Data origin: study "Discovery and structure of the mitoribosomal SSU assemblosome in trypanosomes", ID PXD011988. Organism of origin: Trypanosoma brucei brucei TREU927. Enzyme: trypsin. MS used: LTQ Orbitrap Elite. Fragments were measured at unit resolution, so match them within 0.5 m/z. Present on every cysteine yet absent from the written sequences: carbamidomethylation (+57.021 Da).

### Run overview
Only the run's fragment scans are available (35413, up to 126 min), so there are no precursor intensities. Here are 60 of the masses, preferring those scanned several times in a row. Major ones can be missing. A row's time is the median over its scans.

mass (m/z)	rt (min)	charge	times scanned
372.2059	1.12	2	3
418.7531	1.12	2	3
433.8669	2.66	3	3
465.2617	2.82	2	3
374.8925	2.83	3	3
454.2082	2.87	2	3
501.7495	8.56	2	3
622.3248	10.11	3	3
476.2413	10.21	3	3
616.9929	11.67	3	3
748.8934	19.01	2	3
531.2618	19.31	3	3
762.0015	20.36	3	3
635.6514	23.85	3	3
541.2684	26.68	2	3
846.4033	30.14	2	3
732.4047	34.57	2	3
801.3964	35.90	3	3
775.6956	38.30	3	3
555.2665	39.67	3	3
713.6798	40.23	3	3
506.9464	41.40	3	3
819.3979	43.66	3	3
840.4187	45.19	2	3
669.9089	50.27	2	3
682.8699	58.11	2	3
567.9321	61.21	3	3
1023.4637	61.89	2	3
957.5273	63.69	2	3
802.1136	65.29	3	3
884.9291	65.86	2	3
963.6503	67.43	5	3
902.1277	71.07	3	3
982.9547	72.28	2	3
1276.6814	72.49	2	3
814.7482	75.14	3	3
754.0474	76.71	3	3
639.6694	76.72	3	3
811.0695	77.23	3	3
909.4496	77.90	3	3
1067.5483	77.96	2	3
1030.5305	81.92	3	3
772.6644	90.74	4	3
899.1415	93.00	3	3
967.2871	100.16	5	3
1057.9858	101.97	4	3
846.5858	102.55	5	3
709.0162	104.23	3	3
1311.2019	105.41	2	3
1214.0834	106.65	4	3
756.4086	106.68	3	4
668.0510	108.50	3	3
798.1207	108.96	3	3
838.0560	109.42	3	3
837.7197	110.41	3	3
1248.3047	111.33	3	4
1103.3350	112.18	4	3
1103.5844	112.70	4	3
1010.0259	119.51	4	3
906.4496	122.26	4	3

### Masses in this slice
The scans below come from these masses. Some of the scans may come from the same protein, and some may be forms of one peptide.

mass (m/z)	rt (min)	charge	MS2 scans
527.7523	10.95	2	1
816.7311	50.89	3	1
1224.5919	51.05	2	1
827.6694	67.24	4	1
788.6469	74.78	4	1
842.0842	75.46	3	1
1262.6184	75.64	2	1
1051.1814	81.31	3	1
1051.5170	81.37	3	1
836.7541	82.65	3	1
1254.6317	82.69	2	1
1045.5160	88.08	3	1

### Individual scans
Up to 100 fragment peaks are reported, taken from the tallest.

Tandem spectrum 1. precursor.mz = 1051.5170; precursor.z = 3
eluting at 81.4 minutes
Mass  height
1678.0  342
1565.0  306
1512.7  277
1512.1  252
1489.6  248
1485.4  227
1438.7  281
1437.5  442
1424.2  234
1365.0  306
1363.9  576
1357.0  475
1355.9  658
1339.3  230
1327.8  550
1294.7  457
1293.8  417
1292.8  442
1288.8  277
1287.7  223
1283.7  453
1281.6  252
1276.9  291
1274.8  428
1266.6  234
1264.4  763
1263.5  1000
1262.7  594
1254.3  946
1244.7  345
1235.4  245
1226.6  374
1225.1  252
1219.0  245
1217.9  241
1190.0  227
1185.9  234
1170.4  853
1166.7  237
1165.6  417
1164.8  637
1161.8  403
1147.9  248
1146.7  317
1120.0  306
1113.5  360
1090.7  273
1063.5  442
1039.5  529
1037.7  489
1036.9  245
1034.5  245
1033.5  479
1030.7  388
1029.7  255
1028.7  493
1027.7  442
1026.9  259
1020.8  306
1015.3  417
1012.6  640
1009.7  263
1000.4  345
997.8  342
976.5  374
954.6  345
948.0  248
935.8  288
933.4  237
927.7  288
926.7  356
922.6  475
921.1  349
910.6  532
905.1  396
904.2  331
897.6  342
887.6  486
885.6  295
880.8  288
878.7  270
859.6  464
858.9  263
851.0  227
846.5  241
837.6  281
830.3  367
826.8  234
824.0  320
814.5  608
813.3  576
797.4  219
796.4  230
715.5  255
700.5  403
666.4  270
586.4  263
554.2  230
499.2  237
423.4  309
Annotated peaks:
- y3, 423.4
- y4, 586.4
- y5, 700.5
- y7, 926.7
- y8, 1027.7
- y9, 1164.8
- y10, 1292.8
- y11, 1363.9
- y14, 1678.0
- y20^2, 1161.8
- b16^2, 859.6
- b20^2, 1063.5
- b21^2, 1113.5
- b22^2, 1170.4
- b24^2, 1283.7
- y8-H2O, 1009.7
- b5-NH3, 499.2
- b12-NH3, 1287.7
- y9 iso1, 1165.6
- y10 iso1, 1293.8
- y11 iso1, 1365.0
Interpretation: CIGQGKGETLMEAVNEAAQHTLLNYYLK as its M+1 isotope
Assignment confidence: uncertain, 45%
Close rivals: CIGQGKGETLMEAVNEAAQHTLLN[Deamidated]YYLK - outside chance, 15%; CIGQGKGETLMEAVN[Deamidated]EAAQHTLLNYYLK - outside chance, 5%; CIGQGKGETLMEAVNEAAQ[Deamidated]HTLLNYYLK - outside chance, 5%
Protein: Spliced leader RNA PSE-promoter transcription factor, putative (Tb07.27M11.650, Q57WR3), if the peptide is right

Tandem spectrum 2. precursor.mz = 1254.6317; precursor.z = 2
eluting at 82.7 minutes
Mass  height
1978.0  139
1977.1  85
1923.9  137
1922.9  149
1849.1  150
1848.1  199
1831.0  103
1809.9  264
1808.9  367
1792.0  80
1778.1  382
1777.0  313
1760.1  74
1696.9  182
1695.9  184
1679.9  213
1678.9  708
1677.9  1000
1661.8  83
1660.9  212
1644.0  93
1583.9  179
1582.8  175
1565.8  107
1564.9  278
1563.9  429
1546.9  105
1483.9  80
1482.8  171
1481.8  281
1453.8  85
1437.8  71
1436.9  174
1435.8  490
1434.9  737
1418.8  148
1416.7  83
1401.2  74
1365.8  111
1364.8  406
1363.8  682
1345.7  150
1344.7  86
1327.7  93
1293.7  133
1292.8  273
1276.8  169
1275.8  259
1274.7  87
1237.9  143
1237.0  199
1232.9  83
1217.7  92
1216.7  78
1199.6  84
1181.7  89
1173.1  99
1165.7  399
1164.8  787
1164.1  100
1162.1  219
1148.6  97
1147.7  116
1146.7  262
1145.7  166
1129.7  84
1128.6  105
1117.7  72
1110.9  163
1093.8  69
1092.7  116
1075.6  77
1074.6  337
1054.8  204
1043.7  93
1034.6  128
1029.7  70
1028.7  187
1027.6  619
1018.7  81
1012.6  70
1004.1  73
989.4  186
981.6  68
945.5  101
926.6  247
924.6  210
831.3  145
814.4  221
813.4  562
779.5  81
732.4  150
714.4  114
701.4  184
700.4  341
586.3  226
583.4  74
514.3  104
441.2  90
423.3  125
Annotated peaks:
- y3, 423.3
- y4, 586.3
- y5, 700.4
- y7, 926.6
- y8, 1027.6
- y9, 1164.8
- y10, 1292.8
- y11, 1363.8
- y12, 1434.9
- y13, 1563.9
- y14, 1677.9
- y15, 1777.0
- y16, 1848.1
- y16^2, 924.6
- y17, 1977.1
- y18^2, 1054.8
- b7, 732.4
- b8, 831.3
- b9, 945.5
- b10, 1074.6
- b11, 1145.7
- b12, 1216.7
- b13, 1344.7
- b14, 1481.8
- b15, 1582.8
- b16, 1695.9
- b17, 1808.9
- b18, 1922.9
- b19^2, 1043.7
- y9-H2O, 1146.7
- y10-H2O, 1274.7
- y10-NH3, 1275.8
- y11-H2O, 1345.7
- y13-NH3, 1546.9
- y14-NH3, 1660.9
- y15-NH3, 1760.1
- y16-NH3, 1831.0
- b5-H2O, 514.3
- b7-H2O, 714.4
- b11-NH3, 1128.6
- b12-NH3, 1199.6
- b13-NH3, 1327.7
- b17-NH3, 1792.0
- a11, 1117.7
- y6 or b8-H2O, 813.4
- y5 iso1, 701.4
- y8 iso1, 1028.7
- b10 iso1, 1075.6
- b11-NH3 iso1, 1129.7
- y9-H2O iso1, 1147.7
- y9 iso1, 1165.7
- y10-NH3 iso1, 1276.8
- y10 iso1, 1293.7
- y11 iso1, 1364.8
- y12 iso1, 1435.8
- b14 iso1, 1482.8
- y13 iso1, 1564.9
- b15 iso1, 1583.9
- y14-NH3 iso1, 1661.8
- y14 iso1, 1678.9
- b16 iso1, 1696.9
- y15 iso1, 1778.1
- b17 iso1, 1809.9
- y16 iso1, 1849.1
- b18 iso1, 1923.9
Interpretation: GETLMEAVNEAAQHTLLNYYLK
Assignment confidence: probable, 90%
Protein: Spliced leader RNA PSE-promoter transcription factor, putative (Tb07.27M11.650, Q57WR3)

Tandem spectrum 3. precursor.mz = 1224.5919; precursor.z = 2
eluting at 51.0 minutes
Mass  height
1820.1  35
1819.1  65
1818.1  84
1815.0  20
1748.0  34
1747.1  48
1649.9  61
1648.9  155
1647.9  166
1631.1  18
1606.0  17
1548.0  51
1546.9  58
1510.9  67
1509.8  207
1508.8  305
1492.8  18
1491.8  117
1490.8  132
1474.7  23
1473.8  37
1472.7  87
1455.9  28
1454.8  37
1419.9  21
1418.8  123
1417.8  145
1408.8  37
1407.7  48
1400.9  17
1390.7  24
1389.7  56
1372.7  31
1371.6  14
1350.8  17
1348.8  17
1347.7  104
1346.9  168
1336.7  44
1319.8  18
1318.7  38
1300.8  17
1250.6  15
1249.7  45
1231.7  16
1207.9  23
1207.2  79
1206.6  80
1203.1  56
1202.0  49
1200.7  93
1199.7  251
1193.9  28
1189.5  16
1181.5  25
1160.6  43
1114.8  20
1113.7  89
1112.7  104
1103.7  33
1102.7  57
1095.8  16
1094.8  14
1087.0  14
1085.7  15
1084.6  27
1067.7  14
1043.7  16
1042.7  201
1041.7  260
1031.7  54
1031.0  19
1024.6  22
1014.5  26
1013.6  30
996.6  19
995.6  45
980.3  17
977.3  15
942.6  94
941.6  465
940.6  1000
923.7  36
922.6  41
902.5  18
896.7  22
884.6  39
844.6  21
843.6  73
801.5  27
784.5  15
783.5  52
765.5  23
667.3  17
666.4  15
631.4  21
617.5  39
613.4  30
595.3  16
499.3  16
Annotated peaks:
- y5, 617.5
- y7, 843.6
- y8, 940.6
- y9, 1041.7
- y10, 1112.7
- y11, 1199.7
- y12, 1346.9
- y13, 1417.8
- y14, 1546.9
- y15, 1647.9
- y16, 1747.1
- y17, 1818.1
- b5, 631.4
- b7, 801.5
- b8, 902.5
- b10, 1102.7
- b11, 1249.7
- b12, 1336.7
- b13, 1407.7
- b14, 1508.8
- y8-H2O, 922.6
- y9-NH3, 1024.6
- b4-NH3, 499.3
- b5-H2O, 613.4
- b7-H2O, 783.5
- b8-H2O, 884.6
- b9-H2O, 1013.6
- b10-H2O, 1084.6
- b11-H2O, 1231.7
- b12-H2O, 1318.7
- b13-H2O, 1389.7
- b14-H2O, 1490.8
- b17-NH3, 1815.0
- y7 iso1, 844.6
- y8 iso1, 941.6
- y9 iso1, 1042.7
- b10 iso1, 1103.7
- y10 iso1, 1113.7
- y11 iso1, 1200.7
- b11 iso1, 1250.6
- b12-H2O iso1, 1319.8
- y12 iso1, 1347.7
- b13 iso1, 1408.8
- y13 iso1, 1418.8
- b14-H2O iso1, 1491.8
- b14 iso1, 1509.8
- y14 iso1, 1548.0
- y15 iso1, 1648.9
- y16 iso1, 1748.0
- y17 iso1, 1819.1
Interpretation: EKEEDAVTEAFSATPPELTEVR
Assignment confidence: secure, 98%
Protein: Spliced leader RNA PSE-promoter transcription factor, putative (Tb07.27M11.650, Q57WR3)

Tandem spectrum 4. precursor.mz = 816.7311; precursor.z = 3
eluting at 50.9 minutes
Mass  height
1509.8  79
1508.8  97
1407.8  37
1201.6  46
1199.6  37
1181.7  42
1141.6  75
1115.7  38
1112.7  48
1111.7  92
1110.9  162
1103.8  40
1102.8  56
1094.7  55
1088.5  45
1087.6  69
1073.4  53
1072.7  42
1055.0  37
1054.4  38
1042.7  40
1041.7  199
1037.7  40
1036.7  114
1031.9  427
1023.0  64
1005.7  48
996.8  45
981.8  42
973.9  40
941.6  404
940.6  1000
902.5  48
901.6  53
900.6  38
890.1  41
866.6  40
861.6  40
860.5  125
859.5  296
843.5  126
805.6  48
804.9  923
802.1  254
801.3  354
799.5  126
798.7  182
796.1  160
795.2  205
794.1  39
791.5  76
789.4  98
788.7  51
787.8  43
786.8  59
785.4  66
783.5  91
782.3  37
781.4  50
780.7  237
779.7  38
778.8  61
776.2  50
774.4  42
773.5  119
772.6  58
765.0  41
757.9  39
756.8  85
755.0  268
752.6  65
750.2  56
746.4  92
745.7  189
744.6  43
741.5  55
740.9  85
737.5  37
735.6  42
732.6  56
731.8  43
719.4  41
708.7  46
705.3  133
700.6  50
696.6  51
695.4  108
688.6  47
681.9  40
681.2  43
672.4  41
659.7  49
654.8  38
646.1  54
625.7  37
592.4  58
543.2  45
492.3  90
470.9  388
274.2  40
Same neutral mass as scan 3, in a different charge state and at about the same time. The peaks in common include that scan's b7, b13, b14, y7, y8, y9 and y11.
Annotated peaks:
- y2, 274.2
- y6, 746.4
- y7, 843.5
- y8, 940.6
- y8^2, 470.9
- y9, 1041.7
- y11, 1199.6
- y19^2, 1031.9
- b7, 801.3
- b13, 1407.8
- b14, 1508.8
- b14^2, 755.0
- y10-H2O, 1094.7
- y11-H2O, 1181.7
- b7-H2O, 783.5
- b13-H2O^2, 695.4
- y8 iso1, 941.6
- y9 iso1, 1042.7
- b14 iso1, 1509.8
Interpretation: EKEEDAVTEAFSATPPELTEVR
Assignment confidence: secure, 99%
Protein: Spliced leader RNA PSE-promoter transcription factor, putative (Tb07.27M11.650, Q57WR3)

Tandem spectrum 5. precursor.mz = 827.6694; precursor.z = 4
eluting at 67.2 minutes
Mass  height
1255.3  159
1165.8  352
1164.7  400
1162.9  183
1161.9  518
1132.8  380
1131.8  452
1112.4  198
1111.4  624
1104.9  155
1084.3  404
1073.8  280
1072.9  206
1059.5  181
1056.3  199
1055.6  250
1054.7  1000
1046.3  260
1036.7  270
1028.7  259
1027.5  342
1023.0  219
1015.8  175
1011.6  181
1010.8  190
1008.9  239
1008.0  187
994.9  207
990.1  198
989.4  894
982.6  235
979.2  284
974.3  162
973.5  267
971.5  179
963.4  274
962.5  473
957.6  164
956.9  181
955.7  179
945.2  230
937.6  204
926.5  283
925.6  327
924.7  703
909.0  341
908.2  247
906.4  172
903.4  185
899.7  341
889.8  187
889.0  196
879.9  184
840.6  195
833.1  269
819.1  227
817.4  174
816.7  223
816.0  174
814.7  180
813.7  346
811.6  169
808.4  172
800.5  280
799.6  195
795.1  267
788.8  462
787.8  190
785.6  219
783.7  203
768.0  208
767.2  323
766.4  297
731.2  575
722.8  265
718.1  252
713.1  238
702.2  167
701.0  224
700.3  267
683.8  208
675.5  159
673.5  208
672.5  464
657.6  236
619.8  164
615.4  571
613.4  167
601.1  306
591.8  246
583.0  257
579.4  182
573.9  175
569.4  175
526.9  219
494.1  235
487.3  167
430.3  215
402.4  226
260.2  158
Against scan 2, the neutral mass is about 799.40 Da heavier. Recurring here: scan 2's y5, y8, y9, y16^2 and y18^2.
Annotated peaks:
- y2, 260.2
- y5, 700.3
- y6, 813.7
- y8, 1027.5
- y9, 1164.7
- y15^2, 889.0
- y16^2, 924.7
- y17^2, 989.4
- y18^2, 1054.7
- y19^2, 1111.4
- y20^2, 1161.9
- b3, 430.3
- b4, 487.3
- b5, 615.4
- b6, 672.5
- b7, 800.5
- b11^2, 601.1
- b13^2, 731.2
- b14^2, 766.4
- b15^2, 816.0
- b17^2, 937.6
- b20^2, 1072.9
- y4-NH3, 569.4
- a3, 402.4
- b6 iso1, 673.5
- y6 iso1, 814.7
- y8 iso1, 1028.7
- y9 iso1, 1165.8
Interpretation: RCIGQGKGETLMEAVNEAAQHTLLNYYLK
Assignment confidence: secure, 99%
Protein: Spliced leader RNA PSE-promoter transcription factor, putative (Tb07.27M11.650, Q57WR3)

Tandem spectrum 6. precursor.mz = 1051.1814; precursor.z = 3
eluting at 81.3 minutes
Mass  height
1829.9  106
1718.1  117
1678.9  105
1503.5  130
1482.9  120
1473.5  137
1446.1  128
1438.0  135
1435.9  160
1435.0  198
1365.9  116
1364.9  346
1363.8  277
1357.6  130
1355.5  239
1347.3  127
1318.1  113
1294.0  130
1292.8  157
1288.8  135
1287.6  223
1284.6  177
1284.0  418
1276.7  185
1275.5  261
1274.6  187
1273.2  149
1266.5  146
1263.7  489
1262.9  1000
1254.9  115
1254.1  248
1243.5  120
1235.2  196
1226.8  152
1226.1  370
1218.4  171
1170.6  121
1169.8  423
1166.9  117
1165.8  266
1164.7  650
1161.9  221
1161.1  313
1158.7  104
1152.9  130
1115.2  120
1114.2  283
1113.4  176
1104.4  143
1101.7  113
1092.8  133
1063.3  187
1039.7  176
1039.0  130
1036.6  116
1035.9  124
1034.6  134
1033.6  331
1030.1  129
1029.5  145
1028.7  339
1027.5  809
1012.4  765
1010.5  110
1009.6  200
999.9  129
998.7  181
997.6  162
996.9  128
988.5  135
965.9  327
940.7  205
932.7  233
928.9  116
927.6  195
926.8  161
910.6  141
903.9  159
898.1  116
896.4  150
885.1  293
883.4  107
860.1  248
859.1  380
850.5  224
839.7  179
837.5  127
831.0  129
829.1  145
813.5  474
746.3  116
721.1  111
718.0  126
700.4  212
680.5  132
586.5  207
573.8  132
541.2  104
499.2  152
Against scan 5, this peptide measures about 156.13 Da lighter. Recurring here: scan 5's y5, y6, y8 and y9. Shifted by that mass, divided by the ion's charge: scan 5's b17^2 to 859.1 (b16^2 here).
Annotated peaks:
- y4, 586.5
- y5, 700.4
- y6, 813.5
- y7, 926.8
- y8, 1027.5
- y9, 1164.7
- y10, 1292.8
- y11, 1363.8
- y12, 1435.0
- y14^2, 839.7
- y21^2, 1226.1
- y24^2, 1347.3
- b16^2, 859.1
- b20^2, 1063.3
- b22^2, 1169.8
- b24^2, 1284.0
- b25^2, 1364.9
- b27^2, 1503.5
- b5-NH3, 499.2
- b12-NH3, 1287.6
- b13-H2O, 1357.6
- y8 iso1, 1028.7
- y9 iso1, 1165.8
- y10 iso1, 1294.0
- y12 iso1, 1435.9
Interpretation: CIGQGKGETLMEAVNEAAQHTLLNYYLK
Assignment confidence: probable, 90%
Protein: Spliced leader RNA PSE-promoter transcription factor, putative (Tb07.27M11.650, Q57WR3)

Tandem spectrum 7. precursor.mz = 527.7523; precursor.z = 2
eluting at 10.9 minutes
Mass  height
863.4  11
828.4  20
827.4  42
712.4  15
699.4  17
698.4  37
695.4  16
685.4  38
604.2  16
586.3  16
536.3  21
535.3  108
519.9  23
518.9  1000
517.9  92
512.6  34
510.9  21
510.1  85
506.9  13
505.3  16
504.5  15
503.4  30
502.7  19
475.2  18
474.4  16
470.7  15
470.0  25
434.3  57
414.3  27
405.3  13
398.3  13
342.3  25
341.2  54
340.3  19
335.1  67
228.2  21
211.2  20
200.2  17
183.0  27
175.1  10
Annotated peaks:
- y1, 175.1
- y2, 335.1
- y3, 434.3
- y4, 535.3
- y5, 698.4
- y6, 827.4
- y6^2, 414.3
- b2, 228.2
- b2-NH3, 211.2
- b4-NH3, 503.4
- parent-H2O^2, 518.9
- y4 iso1, 536.3
- y5 iso1, 699.4
- y6 iso1, 828.4
Interpretation: QVEYTVCR
Assignment confidence: secure, 99%
Protein: Spliced leader RNA PSE-promoter transcription factor, putative (Tb07.27M11.650, Q57WR3)

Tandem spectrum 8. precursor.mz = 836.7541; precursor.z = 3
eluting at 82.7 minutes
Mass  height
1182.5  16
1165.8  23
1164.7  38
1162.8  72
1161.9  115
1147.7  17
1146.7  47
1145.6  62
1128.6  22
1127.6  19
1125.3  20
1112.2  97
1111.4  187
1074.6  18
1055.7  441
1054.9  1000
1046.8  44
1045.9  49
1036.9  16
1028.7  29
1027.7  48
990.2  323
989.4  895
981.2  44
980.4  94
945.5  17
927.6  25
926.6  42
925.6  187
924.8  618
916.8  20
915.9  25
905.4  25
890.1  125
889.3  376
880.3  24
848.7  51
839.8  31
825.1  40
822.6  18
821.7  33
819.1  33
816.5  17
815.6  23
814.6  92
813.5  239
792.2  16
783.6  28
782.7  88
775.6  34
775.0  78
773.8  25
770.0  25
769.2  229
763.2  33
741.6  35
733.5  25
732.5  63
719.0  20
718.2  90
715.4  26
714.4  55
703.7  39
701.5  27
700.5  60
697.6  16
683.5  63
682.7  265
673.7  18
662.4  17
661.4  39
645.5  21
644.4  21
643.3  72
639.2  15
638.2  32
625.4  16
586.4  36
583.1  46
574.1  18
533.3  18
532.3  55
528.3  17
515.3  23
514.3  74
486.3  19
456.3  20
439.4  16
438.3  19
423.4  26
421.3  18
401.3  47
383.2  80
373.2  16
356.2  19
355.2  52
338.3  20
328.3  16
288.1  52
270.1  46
The same neutral mass as scan 2, at another charge and at about the same time. The peaks in common include scan 2's b11, y3, y4, y5, y8, y9, y16^2 and y18^2.
Annotated peaks:
- y3, 423.4
- y4, 586.4
- y5, 700.5
- y6, 813.5
- y8, 1027.7
- y9, 1164.7
- y11^2, 682.7
- y12^2, 718.2
- y15^2, 889.3
- y16^2, 924.8
- y17^2, 989.4
- y18^2, 1054.9
- y19^2, 1111.4
- y20^2, 1161.9
- b3, 288.1
- b4, 401.3
- b5, 532.3
- b6, 661.4
- b11, 1145.6
- b3-H2O, 270.1
- b4-H2O, 383.2
- y20-H2O^3 or y20-NH3^3, 769.2
- y13^2 or b15-H2O^2, 782.7
- y17-H2O^2 or y17-NH3^2, 980.4
- b5 iso1, 533.3
- b6 iso1, 662.4
- y5 iso1, 701.5
- y6 iso1, 814.6
- y8 iso1, 1028.7
- y9 iso1, 1165.8
Interpretation: GETLMEAVNEAAQHTLLNYYLK
Assignment confidence: secure, 99%
Protein: Spliced leader RNA PSE-promoter transcription factor, putative (Tb07.27M11.650, Q57WR3)

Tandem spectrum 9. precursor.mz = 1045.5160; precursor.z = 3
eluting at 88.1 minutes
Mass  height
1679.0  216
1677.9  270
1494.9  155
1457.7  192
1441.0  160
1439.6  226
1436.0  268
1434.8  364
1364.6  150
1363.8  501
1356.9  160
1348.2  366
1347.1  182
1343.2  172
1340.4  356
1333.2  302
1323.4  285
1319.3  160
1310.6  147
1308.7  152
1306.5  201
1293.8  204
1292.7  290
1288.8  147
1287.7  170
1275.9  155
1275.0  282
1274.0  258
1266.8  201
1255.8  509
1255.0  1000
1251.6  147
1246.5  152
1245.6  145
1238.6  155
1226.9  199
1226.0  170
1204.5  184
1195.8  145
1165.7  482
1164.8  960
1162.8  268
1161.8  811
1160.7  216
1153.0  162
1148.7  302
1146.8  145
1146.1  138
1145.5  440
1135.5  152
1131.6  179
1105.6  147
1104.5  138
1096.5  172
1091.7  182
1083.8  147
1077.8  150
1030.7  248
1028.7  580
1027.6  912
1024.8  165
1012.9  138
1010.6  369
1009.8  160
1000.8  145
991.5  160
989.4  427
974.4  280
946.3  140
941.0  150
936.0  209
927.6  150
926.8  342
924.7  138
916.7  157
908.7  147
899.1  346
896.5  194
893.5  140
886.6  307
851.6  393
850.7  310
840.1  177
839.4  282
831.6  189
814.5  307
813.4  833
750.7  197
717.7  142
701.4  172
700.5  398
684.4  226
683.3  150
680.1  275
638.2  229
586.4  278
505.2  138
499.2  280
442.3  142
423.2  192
Compared with scan 6, the neutral mass is about 17.00 Da lighter. Shared peaks include that scan's y4, y5, y7, y9, y10, y11, y12 and y14^2. Moved by the same mass, divided by the ion's charge: scan 6's b25^2 to 1356.9, b27^2 to 1494.9.
Annotated peaks:
- y3, 423.2
- y4, 586.4
- y5, 700.5
- y7, 926.8
- y9, 1164.8
- y10, 1292.7
- y11, 1363.8
- y12, 1434.8
- y14, 1677.9
- y14^2, 839.4
- y16^2, 924.7
- y17^2, 989.4
- y22^2, 1255.0
- b4, 442.3
- b5, 499.2
- b7, 684.4
- b12, 1287.7
- b13^2, 680.1
- b14, 1457.7
- b17^2, 886.6
- b25^2, 1356.9
- b27^2, 1494.9
- y7-H2O, 908.7
- y9-H2O, 1146.8
- b9-H2O, 896.5
- y6 or b8, 813.4
- b24^3 or b16^2, 850.7
- b10-NH3 or y8-NH3, 1010.6
- y8 or b10, 1027.6
- y20^2 or b22^2, 1161.8
- y5 iso1, 701.4
- y7 iso1, 927.6
- y9 iso1, 1165.7
- b12 iso1, 1288.8
- y10 iso1, 1293.8
- y11 iso1, 1364.6
- y12 iso1, 1436.0
- y14 iso1, 1679.0
Interpretation: CIGQ[Ammonia-loss]GKGETLMEAVNEAAQHTLLNYYLK
Assignment confidence: favoured, 65%
Protein: Spliced leader RNA PSE-promoter transcription factor, putative (Tb07.27M11.650, Q57WR3), if the peptide is right

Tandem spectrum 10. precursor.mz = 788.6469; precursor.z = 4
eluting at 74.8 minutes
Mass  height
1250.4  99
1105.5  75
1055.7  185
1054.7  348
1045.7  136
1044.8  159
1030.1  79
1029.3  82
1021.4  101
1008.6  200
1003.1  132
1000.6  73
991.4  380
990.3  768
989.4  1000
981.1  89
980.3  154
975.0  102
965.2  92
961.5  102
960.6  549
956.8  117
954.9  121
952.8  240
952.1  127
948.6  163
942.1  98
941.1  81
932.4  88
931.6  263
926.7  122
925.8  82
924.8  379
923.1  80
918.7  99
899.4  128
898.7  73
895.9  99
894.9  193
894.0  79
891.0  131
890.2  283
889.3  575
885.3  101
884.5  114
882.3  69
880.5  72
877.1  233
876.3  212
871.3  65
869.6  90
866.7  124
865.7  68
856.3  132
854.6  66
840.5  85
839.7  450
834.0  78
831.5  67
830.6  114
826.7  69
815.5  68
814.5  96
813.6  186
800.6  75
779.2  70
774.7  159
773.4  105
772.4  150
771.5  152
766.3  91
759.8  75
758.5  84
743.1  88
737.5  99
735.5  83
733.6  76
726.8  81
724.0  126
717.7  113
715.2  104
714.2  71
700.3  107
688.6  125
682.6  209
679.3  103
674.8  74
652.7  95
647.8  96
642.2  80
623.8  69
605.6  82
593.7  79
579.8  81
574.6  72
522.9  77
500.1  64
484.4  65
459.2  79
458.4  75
Same neutral mass as scan 6, at another charge, but 7 min earlier. The peaks in common include that scan's y6, y7 and y14^2.
Annotated peaks:
- y6, 813.6
- y7, 926.7
- y14^2, 839.7
- y15^2, 889.3
- y16^2, 924.8
- y17^2, 989.4
- y18^2, 1054.7
- y26^3, 960.6
- b4, 459.2
- b9, 931.6
- b10^2, 522.9
- b13^2, 688.6
- b8 or y14-H2O^2, 830.6
- y6 iso1, 814.5
- b9 iso1, 932.4
Interpretation: CIGQGKGETLMEAVNEAAQHTLLNYYLK
Assignment confidence: secure, 99%
Protein: Spliced leader RNA PSE-promoter transcription factor, putative (Tb07.27M11.650, Q57WR3)

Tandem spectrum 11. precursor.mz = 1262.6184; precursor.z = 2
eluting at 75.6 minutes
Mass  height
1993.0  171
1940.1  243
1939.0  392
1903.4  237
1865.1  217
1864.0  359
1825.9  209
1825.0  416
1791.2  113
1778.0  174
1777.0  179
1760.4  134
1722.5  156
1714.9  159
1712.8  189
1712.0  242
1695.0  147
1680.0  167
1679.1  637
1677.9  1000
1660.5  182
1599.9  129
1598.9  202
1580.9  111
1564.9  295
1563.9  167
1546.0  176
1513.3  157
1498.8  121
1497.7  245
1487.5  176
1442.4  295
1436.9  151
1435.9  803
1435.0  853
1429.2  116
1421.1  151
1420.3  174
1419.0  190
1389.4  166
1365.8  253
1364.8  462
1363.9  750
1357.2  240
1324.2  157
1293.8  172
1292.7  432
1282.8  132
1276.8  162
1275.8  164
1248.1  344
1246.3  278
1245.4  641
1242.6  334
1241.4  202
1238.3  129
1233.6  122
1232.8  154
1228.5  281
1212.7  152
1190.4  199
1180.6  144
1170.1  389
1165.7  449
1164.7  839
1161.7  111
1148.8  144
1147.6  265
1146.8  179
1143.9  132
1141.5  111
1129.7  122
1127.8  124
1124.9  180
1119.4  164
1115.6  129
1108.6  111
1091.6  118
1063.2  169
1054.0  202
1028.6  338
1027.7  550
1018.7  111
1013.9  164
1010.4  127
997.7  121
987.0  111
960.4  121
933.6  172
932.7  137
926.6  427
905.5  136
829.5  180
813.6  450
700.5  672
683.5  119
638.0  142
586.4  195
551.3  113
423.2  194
Compared with scan 2, this peptide measures about 15.97 Da heavier. Recurring here: scan 2's y8, y9, y10, y11, y12, y13, y14 and y15. Shifted by that mass: scan 2's b11 to 1161.7, b14 to 1497.7, b15 to 1598.9, b16 to 1712.0, b17 to 1825.0.
Annotated peaks:
- y4, 586.4
- y5, 700.5
- y6, 813.6
- y7, 926.6
- y8, 1027.7
- y9, 1164.7
- y10, 1292.7
- y11, 1363.9
- y12, 1435.0
- y13, 1563.9
- y14, 1677.9
- y15, 1777.0
- y19^2, 1119.4
- b11, 1161.7
- b14, 1497.7
- b15, 1598.9
- b16, 1712.0
- b17, 1825.0
- b18, 1939.0
- y10-NH3, 1275.8
- b8-H2O, 829.5
- b15-H2O, 1580.9
- b16-NH3, 1695.0
- a9, 933.6
- y8 iso1, 1028.6
- y9 iso1, 1165.7
- y10-NH3 iso1, 1276.8
- y10 iso1, 1293.8
- y11 iso1, 1364.8
- y12 iso1, 1435.9
- b14 iso1, 1498.8
- b15 iso1, 1599.9
- y14 iso1, 1679.1
- y15 iso1, 1778.0
- b17 iso1, 1825.9
- b18 iso1, 1940.1
Interpretation: GETLM[Oxidation]EAVNEAAQHTLLNYYLK
Assignment confidence: secure, 99%
Protein: Spliced leader RNA PSE-promoter transcription factor, putative (Tb07.27M11.650, Q57WR3)

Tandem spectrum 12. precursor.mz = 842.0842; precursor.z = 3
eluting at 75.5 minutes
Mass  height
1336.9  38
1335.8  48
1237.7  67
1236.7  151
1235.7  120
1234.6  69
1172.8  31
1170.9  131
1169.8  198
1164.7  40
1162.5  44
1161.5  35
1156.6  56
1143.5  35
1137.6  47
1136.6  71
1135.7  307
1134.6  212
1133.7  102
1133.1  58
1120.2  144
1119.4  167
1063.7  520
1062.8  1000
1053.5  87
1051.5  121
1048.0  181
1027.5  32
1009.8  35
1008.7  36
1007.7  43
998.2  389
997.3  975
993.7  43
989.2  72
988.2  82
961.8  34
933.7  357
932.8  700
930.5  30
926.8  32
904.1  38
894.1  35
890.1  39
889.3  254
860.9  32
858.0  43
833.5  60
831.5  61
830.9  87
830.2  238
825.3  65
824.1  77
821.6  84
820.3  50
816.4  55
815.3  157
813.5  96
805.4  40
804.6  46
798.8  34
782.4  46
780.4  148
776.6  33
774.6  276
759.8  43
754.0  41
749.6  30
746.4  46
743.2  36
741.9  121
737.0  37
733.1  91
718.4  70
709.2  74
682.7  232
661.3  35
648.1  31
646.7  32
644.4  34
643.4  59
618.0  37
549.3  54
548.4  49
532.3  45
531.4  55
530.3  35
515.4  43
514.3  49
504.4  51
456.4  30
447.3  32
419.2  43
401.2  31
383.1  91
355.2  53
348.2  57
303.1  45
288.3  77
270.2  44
Same neutral mass as scan 11, at another charge and at about the same time. The peaks in common include scan 11's b11, y6, y8, y9 and y19^2.
Annotated peaks:
- y6, 813.5
- y8, 1027.5
- y9, 1164.7
- y11^2, 682.7
- y13^2, 782.4
- y15^2, 889.3
- y18^2, 1062.8
- y19^2, 1119.4
- y20^2, 1169.8
- y20^3, 780.4
- b4, 401.2
- b5, 548.4
- b11, 1161.5
- b19^2, 1051.5
- b20^2, 1133.1
- y18-H2O^2, 1053.5
- b4-H2O, 383.1
Interpretation: GETLM[Oxidation]EAVNEAAQHTLLNYYLK
Assignment confidence: secure, 99%
Protein: Spliced leader RNA PSE-promoter transcription factor, putative (Tb07.27M11.650, Q57WR3)

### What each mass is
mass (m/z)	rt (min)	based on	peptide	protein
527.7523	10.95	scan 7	QVEYTVCR	Tb07.27M11.650
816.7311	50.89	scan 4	EKEEDAVTEAFSATPPELTEVR	Tb07.27M11.650
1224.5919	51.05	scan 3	EKEEDAVTEAFSATPPELTEVR	Tb07.27M11.650
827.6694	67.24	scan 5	RCIGQGKGETLMEAVNEAAQHTLLNYYLK	Tb07.27M11.650
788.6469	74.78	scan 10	CIGQGKGETLMEAVNEAAQHTLLNYYLK	Tb07.27M11.650
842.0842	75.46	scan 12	GETLM[Oxidation]EAVNEAAQHTLLNYYLK	Tb07.27M11.650
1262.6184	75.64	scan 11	GETLM[Oxidation]EAVNEAAQHTLLNYYLK	Tb07.27M11.650
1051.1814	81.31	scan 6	CIGQGKGETLMEAVNEAAQHTLLNYYLK	Tb07.27M11.650
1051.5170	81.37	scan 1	CIGQGKGETLMEAVNEAAQHTLLNYYLK as its M+1 isotope (only a guess)	Tb07.27M11.650, if the peptide is right
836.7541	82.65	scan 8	GETLMEAVNEAAQHTLLNYYLK	Tb07.27M11.650
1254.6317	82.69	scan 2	GETLMEAVNEAAQHTLLNYYLK	Tb07.27M11.650
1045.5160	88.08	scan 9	CIGQ[Ammonia-loss]GKGETLMEAVNEAAQHTLLNYYLK (uncertain)	Tb07.27M11.650, if the peptide is right

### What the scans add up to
- Scans 2, 3, 4, 5, 6, 7, 8, 10, 11 and 12: 5 peptides of Spliced leader RNA PSE-promoter transcription factor, putative (Tb07.27M11.650, Q57WR3). These scans cover residues 523-530, 536-564 and 573-594 of its 605 residues. Scans 1 and 9 may belong here too.